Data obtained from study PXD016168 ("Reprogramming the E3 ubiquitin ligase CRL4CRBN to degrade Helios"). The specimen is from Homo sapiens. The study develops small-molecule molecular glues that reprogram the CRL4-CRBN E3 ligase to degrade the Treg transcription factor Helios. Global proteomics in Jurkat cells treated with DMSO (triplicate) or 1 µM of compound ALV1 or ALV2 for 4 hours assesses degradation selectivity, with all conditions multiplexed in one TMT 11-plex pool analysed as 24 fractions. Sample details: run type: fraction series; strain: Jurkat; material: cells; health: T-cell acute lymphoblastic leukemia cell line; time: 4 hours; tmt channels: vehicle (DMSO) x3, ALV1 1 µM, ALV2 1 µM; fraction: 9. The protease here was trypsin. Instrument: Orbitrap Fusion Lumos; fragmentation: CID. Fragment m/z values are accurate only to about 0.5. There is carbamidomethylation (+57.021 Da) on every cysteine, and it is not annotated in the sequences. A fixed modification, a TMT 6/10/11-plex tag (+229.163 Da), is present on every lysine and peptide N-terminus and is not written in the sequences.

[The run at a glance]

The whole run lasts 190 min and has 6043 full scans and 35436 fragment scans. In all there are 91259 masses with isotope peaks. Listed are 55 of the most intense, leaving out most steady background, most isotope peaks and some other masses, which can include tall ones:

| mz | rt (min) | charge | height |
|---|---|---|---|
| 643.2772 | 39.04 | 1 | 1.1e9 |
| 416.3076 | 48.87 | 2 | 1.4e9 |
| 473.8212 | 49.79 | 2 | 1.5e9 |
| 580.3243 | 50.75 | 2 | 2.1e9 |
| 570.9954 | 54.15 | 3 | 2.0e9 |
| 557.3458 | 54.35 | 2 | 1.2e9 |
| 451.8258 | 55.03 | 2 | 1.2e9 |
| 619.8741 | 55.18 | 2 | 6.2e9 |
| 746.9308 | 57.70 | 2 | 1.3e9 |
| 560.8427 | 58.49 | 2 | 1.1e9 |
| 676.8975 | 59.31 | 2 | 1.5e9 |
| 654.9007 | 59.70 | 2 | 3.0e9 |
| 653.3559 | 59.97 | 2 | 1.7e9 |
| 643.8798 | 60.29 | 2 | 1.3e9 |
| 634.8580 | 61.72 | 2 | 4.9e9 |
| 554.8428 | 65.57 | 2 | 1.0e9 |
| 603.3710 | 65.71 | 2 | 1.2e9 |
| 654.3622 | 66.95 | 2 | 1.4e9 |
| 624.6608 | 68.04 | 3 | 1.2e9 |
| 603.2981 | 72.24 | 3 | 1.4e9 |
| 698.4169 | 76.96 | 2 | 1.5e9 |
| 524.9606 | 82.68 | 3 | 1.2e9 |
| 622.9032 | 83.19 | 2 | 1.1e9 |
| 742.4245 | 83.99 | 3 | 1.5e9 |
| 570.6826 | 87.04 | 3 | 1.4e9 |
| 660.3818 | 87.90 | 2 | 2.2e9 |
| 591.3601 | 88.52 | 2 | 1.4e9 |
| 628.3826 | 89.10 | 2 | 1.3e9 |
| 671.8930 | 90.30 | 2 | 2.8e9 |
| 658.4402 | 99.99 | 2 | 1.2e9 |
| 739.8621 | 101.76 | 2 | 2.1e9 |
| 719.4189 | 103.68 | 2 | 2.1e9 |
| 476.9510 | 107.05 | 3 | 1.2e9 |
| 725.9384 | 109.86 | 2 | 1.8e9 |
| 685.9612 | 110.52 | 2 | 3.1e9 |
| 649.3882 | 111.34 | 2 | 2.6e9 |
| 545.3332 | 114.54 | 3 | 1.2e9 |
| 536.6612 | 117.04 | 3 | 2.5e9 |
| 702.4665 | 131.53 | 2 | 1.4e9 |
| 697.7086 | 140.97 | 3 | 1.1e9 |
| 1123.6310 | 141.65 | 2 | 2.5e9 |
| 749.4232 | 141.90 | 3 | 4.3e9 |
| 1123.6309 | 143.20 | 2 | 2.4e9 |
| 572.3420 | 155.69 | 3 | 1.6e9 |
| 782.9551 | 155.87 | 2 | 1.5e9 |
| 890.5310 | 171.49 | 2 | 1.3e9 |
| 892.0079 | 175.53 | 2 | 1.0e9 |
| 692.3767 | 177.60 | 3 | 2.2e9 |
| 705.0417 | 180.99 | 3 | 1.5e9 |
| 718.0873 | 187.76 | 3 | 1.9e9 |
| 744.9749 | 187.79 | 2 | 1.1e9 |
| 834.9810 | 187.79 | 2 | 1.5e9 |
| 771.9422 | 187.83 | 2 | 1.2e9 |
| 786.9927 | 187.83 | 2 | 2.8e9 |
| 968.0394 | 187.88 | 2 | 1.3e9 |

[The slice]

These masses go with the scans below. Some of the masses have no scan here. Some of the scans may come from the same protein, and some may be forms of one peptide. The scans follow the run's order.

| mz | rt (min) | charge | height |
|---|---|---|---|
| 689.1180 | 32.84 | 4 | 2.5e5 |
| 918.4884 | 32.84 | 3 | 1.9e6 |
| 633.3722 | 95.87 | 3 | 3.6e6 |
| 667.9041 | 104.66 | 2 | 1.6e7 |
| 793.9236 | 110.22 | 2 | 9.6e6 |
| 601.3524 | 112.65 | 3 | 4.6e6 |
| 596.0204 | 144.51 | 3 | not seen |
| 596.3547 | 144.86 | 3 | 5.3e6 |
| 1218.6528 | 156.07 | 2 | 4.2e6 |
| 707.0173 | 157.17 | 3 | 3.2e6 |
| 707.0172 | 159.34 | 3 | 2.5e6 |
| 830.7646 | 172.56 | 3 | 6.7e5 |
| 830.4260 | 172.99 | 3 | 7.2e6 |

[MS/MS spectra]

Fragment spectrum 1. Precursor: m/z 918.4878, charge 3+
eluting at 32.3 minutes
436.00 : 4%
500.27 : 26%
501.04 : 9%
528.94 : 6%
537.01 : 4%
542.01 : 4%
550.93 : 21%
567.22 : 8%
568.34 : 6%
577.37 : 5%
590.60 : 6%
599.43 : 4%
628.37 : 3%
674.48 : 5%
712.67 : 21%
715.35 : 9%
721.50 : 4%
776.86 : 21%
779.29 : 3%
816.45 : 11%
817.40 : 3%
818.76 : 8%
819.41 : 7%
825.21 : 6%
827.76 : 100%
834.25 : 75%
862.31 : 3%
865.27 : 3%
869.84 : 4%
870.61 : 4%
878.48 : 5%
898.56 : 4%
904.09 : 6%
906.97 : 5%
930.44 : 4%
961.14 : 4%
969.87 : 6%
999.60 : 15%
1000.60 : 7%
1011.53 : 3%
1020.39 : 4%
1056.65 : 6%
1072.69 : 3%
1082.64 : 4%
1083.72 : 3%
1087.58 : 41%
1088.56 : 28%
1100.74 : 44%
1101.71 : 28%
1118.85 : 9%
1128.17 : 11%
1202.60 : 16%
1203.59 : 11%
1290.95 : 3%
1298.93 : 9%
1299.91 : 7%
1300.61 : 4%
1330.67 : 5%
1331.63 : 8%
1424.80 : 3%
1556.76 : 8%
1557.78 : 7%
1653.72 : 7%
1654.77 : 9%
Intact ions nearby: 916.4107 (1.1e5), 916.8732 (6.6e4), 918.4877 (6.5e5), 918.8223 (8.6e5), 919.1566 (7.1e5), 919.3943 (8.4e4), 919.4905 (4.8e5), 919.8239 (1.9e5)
Peptide call: SKPVETPPEQN[Deamidated]GTLTSQPNNR 95%
From: Synaptosomal-associated protein 29 (SNAP29, O95721)
Fragment annotation: 436.00: b4^2, 500.27: y4, 550.93: b6^2, 599.43: b7^2, 628.37: y5, 674.48: b2, 712.67: b9^2, 715.35: y6, 721.50: y13-H2O^2, 776.86: b10^2, 816.45: y7, 817.40: y7 isotope, 827.76: y15^2, 834.25: b11^2, 870.61: b4, 904.09: b13-H2O^2, 999.60: b5, 1000.60: b5 isotope, 1072.69: a6, 1082.64: b6-H2O, 1087.58: y10, 1088.56: y10 isotope, 1100.74: b6, 1101.71: b6 isotope, 1118.85: b17-H2O^2, 1202.60: y11, 1203.59: y11 isotope, 1330.67: y12, 1556.76: y14, 1557.78: y14 isotope, 1653.72: y15, 1654.77: y15 isotope

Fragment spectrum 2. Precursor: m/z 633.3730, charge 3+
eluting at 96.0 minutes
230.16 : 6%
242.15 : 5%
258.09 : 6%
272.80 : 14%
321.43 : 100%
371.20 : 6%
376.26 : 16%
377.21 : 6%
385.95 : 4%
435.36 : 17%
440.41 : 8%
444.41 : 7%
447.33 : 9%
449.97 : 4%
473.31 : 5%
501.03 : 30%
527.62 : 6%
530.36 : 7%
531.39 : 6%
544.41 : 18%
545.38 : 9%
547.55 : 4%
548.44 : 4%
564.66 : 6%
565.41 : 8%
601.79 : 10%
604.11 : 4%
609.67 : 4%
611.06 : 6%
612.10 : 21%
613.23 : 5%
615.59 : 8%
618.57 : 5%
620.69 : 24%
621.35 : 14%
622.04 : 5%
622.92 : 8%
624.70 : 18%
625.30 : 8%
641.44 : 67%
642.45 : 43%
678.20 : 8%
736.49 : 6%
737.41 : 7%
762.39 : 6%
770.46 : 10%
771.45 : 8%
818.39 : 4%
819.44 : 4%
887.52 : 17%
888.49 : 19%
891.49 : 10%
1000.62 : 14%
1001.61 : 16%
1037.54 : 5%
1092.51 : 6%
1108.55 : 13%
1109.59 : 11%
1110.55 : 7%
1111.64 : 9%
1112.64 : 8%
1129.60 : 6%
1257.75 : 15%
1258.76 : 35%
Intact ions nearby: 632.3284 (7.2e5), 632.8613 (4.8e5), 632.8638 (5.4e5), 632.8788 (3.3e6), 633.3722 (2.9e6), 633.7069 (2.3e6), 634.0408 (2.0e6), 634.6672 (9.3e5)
Peptide call: PLSSSSVLQEPPAK 99%
From: Zinc finger CCCH domain-containing protein 11A (ZC3H11A, O75152) (or a close relative)
Fragment annotation: 272.80: y3^2, 321.43: y4^2, 376.26: y1, 435.36: b7-H2O^2, 440.41: b2, 444.41: b7^2, 447.33: y2, 449.97: y6^2, 501.03: b8^2, 544.41: y3, 641.44: y4, 770.46: y5, 887.52: b7, 1000.62: b8, 1111.64: b9-NH3, 1257.75: b10

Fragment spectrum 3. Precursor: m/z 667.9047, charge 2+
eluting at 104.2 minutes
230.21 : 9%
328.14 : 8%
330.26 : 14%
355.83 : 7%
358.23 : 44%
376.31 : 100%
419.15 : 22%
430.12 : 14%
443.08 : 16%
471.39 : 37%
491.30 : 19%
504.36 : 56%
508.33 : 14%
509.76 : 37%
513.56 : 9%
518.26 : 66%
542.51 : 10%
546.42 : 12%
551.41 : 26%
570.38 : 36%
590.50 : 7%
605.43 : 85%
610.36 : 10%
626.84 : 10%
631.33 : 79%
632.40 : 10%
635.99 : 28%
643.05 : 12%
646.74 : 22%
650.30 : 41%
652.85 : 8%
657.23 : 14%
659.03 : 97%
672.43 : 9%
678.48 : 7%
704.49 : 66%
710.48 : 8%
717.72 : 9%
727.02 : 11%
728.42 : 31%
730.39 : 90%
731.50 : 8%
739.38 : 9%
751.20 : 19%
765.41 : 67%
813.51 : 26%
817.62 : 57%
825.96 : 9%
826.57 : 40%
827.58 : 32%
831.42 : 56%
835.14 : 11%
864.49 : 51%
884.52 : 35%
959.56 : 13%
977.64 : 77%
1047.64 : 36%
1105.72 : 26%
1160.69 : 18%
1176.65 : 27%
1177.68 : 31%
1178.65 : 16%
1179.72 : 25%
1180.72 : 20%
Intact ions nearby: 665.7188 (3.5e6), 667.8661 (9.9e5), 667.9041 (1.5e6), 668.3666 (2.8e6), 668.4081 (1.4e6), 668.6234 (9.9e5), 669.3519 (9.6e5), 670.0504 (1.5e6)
Peptide call: QLVSAVGYLR 99%
From: PAS domain-containing serine/threonine-protein kinase (PASK, Q96RG2)
Fragment annotation: 330.26: a1, 358.23: b1, 471.39: b2, 491.30: y4-NH3, 508.33: y4, 542.51: a3, 570.38: b3, 590.50: y5-NH3, 659.03: precursor-H2O^2, 678.48: y6, 710.48: b5-H2O, 728.42: b5, 765.41: y7, 864.49: y8, 884.52: b7, 959.56: y9-H2O, 977.64: y9, 1047.64: b8, 1160.69: b9

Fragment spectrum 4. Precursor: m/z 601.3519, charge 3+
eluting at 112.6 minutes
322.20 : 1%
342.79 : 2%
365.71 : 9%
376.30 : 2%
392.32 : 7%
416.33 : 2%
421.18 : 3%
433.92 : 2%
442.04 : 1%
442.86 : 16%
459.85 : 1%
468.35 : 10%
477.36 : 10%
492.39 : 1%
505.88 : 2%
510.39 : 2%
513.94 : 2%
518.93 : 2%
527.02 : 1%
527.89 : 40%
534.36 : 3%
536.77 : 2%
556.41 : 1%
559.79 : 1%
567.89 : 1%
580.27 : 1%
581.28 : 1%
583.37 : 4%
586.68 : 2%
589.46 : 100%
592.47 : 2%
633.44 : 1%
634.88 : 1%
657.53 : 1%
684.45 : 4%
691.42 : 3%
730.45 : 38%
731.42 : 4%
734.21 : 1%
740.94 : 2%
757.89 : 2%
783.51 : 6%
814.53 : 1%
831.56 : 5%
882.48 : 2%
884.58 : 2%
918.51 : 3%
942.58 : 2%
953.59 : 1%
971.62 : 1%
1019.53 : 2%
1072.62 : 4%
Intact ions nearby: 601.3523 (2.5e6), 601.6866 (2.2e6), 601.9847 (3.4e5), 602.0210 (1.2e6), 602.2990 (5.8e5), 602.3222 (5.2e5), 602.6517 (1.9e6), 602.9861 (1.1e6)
Peptide call: LNVQVTSTPVIVM[Oxidation]R 99%
From: PAS domain-containing serine/threonine-protein kinase (PASK, Q96RG2)
Fragment annotation: 365.71: y6^2, 416.33: y7^2, 421.18: y3, 442.86: b6^2, 477.36: b7-H2O^2, 527.89: b8-H2O^2, 534.36: y4, 684.45: b4, 691.42: b11^2, 730.45: y6, 731.42: y6 isotope, 783.51: b5, 831.56: y7, 918.51: y8, 971.62: b7, 1019.53: y9, 1072.62: b8

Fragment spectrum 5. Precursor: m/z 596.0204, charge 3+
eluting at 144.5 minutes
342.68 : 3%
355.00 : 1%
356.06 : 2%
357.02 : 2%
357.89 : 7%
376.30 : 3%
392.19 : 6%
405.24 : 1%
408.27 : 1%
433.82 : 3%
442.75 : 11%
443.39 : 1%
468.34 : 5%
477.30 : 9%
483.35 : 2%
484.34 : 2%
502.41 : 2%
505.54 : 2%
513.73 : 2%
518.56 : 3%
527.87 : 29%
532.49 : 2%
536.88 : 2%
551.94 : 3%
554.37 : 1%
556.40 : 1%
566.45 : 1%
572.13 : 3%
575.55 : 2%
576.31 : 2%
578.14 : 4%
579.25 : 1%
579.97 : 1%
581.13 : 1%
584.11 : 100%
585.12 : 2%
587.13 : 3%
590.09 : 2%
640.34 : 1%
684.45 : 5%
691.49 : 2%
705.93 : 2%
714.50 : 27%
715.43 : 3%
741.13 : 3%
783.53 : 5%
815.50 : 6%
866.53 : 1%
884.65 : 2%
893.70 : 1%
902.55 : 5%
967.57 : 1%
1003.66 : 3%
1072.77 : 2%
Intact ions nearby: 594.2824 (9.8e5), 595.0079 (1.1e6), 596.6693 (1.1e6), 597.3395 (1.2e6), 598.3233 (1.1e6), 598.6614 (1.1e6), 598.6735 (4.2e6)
Against scan 4, the neutral mass is about 15.99 Da lighter. Shared peaks include that scan's b4, b5 and b11^2. Moved by the same mass, divided by the ion's charge: that scan's y6 to 714.50, y6^2 to 357.89, y7 to 815.50, y8 to 902.55, y9 to 1003.66.
Peptide call: LNVQVTSTPVIVMR 99%
From: PAS domain-containing serine/threonine-protein kinase (PASK, Q96RG2)
Fragment annotation: 357.89: y6^2, 442.75: y8-H2O^2 or b6^2, 477.30: b7-H2O^2, 502.41: y9^2, 527.87: b8-H2O^2, 551.94: y10^2, 684.45: b4, 691.49: b11^2, 714.50: y6, 715.43: y6 isotope, 741.13: b12^2, 783.53: b5, 815.50: y7, 902.55: y8, 1003.66: y9

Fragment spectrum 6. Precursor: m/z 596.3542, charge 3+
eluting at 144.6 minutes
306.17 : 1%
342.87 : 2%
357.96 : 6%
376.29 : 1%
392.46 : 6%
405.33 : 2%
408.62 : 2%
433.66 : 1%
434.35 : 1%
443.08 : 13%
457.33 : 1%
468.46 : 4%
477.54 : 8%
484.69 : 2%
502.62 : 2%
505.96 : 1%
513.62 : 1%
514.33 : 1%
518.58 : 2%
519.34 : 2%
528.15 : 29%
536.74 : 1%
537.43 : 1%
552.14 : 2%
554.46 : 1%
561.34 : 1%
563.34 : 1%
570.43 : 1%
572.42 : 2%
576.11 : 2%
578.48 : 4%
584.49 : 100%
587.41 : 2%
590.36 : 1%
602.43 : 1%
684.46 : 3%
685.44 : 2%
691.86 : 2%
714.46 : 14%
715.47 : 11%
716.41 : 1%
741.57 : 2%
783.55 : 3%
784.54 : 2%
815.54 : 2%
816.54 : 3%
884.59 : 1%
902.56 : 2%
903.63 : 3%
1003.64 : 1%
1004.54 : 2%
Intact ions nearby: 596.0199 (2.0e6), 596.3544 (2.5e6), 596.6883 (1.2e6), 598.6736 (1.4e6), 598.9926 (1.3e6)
Peptide call: LNVQVTSTPVIVMR isolated at M+1 99%
From: PAS domain-containing serine/threonine-protein kinase (PASK, Q96RG2)
Fragment annotation: 357.96: y6^2, 443.08: y8-H2O^2 or b6^2, 477.54: b7-H2O^2, 528.15: b8-H2O^2, 552.14: y10^2, 684.46: b4, 685.44: b4 isotope, 714.46: y6, 783.55: b5, 815.54: y7, 902.56: y8

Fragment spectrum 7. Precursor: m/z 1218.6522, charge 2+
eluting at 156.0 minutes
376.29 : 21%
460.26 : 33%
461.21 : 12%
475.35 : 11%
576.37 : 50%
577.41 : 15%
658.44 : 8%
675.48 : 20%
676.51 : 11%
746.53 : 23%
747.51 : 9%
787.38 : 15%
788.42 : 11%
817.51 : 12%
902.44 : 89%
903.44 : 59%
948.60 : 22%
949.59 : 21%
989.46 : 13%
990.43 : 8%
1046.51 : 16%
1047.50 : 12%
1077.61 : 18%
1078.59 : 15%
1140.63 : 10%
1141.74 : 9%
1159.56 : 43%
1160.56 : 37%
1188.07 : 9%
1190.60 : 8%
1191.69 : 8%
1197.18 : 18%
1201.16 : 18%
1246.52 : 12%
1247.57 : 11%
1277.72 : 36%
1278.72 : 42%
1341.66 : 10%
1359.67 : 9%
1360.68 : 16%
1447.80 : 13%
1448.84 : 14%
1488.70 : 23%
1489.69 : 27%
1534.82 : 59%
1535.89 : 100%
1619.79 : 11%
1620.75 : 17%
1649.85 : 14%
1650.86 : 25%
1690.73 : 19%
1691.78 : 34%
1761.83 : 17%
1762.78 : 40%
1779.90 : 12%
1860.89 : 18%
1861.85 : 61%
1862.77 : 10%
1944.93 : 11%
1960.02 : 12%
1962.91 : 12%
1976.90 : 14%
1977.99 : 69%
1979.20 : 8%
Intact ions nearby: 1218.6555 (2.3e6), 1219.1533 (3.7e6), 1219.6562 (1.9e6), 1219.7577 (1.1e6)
Peptide call: TEPTEDSGISLEMAAVTVK 99%
From: General transcription factor II-I (GTF2I, P78347)
Fragment annotation: 376.29: y1, 460.26: b2, 461.21: b2 isotope, 475.35: y2, 576.37: y3, 577.41: y3 isotope, 658.44: b4 or y4-NH3, 675.48: y4, 676.51: y4 isotope, 746.53: y5, 747.51: y5 isotope, 787.38: b5, 817.51: y6, 902.44: b6, 903.44: b6 isotope, 948.60: y7, 989.46: b7, 990.43: b7 isotope, 1046.51: b8, 1047.50: b8 isotope, 1077.61: y8, 1078.59: y8 isotope, 1159.56: b9, 1160.56: b9 isotope, 1190.60: y9, 1246.52: b10, 1247.57: b10 isotope, 1277.72: y10, 1341.66: b11-H2O, 1359.67: b11, 1447.80: y12, 1448.84: y12 isotope, 1488.70: b12, 1534.82: y13, 1619.79: b13, 1649.85: y14, 1690.73: b14, 1761.83: b15, 1860.89: b16, 1960.02: y17-NH3, 1976.90: y17

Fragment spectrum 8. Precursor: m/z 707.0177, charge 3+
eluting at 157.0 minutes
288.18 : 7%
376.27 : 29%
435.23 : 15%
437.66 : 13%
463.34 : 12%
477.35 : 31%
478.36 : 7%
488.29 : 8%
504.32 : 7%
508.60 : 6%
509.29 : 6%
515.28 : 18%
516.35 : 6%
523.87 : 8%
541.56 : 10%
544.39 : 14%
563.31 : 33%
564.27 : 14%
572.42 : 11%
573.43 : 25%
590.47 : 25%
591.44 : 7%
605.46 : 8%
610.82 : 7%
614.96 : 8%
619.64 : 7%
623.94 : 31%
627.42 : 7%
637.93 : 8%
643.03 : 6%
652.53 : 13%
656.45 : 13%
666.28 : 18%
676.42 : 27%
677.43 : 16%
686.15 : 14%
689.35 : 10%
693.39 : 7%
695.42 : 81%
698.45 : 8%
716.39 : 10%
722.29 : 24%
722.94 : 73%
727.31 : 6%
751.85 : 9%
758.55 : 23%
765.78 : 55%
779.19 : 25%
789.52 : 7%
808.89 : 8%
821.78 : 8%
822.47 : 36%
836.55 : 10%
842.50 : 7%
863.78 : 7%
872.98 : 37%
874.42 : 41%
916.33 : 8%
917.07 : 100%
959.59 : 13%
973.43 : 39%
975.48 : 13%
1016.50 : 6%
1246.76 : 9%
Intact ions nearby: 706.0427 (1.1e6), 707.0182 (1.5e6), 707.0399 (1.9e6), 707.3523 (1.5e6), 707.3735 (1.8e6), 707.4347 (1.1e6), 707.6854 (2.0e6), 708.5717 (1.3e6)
Peptide call: GDLPDCEADQLLQM[Oxidation]IR 90%
From: Ataxin-3 (ATXN3, P54252)
Fragment annotation: 288.18: y2, 435.23: y3, 515.28: b3, 516.35: b3 isotope, 544.39: b8^2, 563.31: y4, 564.27: y4 isotope, 666.28: b10^2, 676.42: y5, 722.29: b11^2, 727.31: b5, 779.19: b12^2, 789.52: y6, 916.33: b14^2, 917.07: y15^2, 973.43: b15^2, 1016.50: b7

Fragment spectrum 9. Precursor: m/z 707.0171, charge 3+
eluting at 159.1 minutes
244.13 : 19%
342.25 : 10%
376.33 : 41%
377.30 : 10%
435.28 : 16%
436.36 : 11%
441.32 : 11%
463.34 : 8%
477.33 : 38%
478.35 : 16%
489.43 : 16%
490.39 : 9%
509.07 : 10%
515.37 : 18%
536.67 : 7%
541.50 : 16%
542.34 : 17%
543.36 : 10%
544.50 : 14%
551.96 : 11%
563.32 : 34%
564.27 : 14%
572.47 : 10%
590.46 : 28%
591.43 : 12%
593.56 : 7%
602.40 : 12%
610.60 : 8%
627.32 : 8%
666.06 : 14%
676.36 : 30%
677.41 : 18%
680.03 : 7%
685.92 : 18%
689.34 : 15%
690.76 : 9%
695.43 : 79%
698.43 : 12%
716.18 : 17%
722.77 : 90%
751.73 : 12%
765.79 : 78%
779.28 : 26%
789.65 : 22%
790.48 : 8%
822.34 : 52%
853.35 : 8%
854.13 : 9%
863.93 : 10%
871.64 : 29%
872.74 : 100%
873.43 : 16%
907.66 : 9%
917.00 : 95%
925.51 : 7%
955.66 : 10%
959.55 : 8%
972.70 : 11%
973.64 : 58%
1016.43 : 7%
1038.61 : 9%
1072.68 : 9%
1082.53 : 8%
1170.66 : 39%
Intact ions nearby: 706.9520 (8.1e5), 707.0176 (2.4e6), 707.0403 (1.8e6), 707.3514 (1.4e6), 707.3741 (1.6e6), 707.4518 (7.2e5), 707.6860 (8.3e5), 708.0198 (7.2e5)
The same precursor as scan 8, but 2 min later. Recurring here: that scan's b8^2, b10^2, b11^2, b12^2, y3, y4, y5 and y6.
Peptide call: GDLPDCEADQLLQM[Oxidation]IR 90%
From: Ataxin-3 (ATXN3, P54252)
Fragment annotation: 435.28: y3, 515.37: b3, 544.50: b8^2, 563.32: y4, 564.27: y4 isotope, 666.06: b10^2, 676.36: y5, 722.77: b11^2, 779.28: b12^2, 789.65: y6, 790.48: y6 isotope, 1016.43: b7

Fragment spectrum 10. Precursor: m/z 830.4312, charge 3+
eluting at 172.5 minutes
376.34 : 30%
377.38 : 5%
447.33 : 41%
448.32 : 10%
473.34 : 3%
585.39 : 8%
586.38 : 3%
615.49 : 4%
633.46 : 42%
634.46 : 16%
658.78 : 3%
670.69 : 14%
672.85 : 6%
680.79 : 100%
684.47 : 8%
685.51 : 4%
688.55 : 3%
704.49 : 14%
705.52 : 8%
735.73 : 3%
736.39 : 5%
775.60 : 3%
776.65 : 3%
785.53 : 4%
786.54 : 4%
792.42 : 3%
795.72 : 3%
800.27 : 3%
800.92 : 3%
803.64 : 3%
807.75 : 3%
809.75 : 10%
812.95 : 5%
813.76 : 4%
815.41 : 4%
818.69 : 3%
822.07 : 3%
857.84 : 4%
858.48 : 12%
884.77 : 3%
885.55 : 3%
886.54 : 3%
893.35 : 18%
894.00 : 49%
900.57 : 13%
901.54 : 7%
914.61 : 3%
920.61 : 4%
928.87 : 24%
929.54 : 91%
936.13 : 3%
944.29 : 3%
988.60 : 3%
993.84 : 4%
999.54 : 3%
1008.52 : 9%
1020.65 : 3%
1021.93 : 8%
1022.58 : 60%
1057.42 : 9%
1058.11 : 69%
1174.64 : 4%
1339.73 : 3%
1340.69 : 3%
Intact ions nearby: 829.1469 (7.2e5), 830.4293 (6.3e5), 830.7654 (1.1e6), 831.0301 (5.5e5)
Peptide call: NQIVTDPDNLMEDAAWAK 99%
From: Myb/SANT-like DNA-binding domain-containing protein 7 (MSANTD7, A0A1W2PQ72)
Fragment annotation: 376.34: y1, 377.38: y1 isotope, 447.33: y2, 448.32: y2 isotope, 585.39: b3, 586.38: b3 isotope, 615.49: y3-H2O, 633.46: y3, 634.46: y3 isotope, 670.69: b10^2, 684.47: b4, 685.51: b4 isotope, 704.49: y4, 705.52: y4 isotope, 775.60: y5, 785.53: b5, 893.35: b14^2, 900.57: b6, 901.54: b6 isotope, 928.87: b15^2, 1021.93: b16^2, 1057.42: b17^2, 1339.73: b10, 1340.69: b10 isotope

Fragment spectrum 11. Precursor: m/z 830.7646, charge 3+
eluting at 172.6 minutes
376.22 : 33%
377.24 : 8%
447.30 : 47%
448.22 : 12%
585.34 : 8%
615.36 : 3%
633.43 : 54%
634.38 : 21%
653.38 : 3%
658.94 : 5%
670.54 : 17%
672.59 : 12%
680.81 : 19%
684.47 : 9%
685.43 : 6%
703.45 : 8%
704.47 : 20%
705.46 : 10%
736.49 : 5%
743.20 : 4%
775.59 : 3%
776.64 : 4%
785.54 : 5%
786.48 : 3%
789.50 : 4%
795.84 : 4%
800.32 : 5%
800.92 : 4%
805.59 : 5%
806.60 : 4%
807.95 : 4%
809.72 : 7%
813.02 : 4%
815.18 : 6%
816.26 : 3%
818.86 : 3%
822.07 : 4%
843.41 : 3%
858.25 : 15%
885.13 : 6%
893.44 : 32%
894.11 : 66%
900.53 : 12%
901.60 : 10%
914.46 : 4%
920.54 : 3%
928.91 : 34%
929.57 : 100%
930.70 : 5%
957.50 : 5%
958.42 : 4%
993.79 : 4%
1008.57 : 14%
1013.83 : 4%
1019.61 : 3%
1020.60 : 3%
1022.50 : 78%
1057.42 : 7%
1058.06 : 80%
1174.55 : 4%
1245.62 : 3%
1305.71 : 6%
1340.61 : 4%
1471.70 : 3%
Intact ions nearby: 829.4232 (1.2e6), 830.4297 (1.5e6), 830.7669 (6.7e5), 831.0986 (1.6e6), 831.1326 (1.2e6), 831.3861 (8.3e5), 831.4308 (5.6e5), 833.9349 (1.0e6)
Compared with scan 10, the neutral mass is about 1.00 Da heavier. Recurring here: scan 10's b4, b5, b6, y1, y2, y3, y4 and y5.
Peptide call: NQIVTDPDN[Deamidated]LMEDAAWAK 85%
From: Myb/SANT-like DNA-binding domain-containing protein 7 (MSANTD7, A0A1W2PQ72)
Fragment annotation: 376.22: y1, 377.24: y1 isotope, 447.30: y2, 448.22: y2 isotope, 585.34: b3, 633.43: y3, 634.38: y3 isotope, 680.81: y10-H2O^2, 684.47: b4, 704.47: y4, 705.46: y4 isotope, 736.49: b11^2, 775.59: y5, 785.54: b5, 786.48: b5 isotope, 795.84: y12^2, 800.92: b12^2, 858.25: b13^2, 894.11: b14^2, 900.53: b6, 920.54: b15-H2O^2, 929.57: b15^2, 1019.61: y7, 1022.50: b16^2, 1058.06: b17^2, 1340.61: b10, 1471.70: b11

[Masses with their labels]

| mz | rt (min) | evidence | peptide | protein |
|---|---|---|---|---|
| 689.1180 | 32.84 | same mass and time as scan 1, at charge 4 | SKPVETPPEQN[Deamidated]GTLTSQPNNR | SNAP29 |
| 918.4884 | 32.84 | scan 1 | SKPVETPPEQN[Deamidated]GTLTSQPNNR | SNAP29 |
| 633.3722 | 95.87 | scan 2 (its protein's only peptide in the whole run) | PLSSSSVLQEPPAK | ZC3H11A (or a close relative) (rests on one peptide) |
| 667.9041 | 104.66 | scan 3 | QLVSAVGYLR | PASK |
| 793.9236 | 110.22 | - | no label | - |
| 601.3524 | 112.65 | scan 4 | LNVQVTSTPVIVM[Oxidation]R | PASK |
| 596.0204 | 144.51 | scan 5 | LNVQVTSTPVIVMR | PASK |
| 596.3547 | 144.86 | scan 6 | LNVQVTSTPVIVMR isolated at M+1 | PASK |
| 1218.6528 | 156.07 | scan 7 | TEPTEDSGISLEMAAVTVK | GTF2I |
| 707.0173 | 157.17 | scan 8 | GDLPDCEADQLLQM[Oxidation]IR | ATXN3 |
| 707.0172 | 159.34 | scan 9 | GDLPDCEADQLLQM[Oxidation]IR | ATXN3 |
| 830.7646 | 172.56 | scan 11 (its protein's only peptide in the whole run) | NQIVTDPDN[Deamidated]LMEDAAWAK | MSANTD7 (rests on one peptide) |
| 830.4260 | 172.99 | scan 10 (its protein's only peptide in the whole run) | NQIVTDPDNLMEDAAWAK | MSANTD7 (rests on one peptide) |

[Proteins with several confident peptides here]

- Scans 3, 4, 5 and 6: 2 peptides of PAS domain-containing serine/threonine-protein kinase (PASK, Q96RG2). These scans cover residues 867-880 and 1111-1120 of its 1323 residues.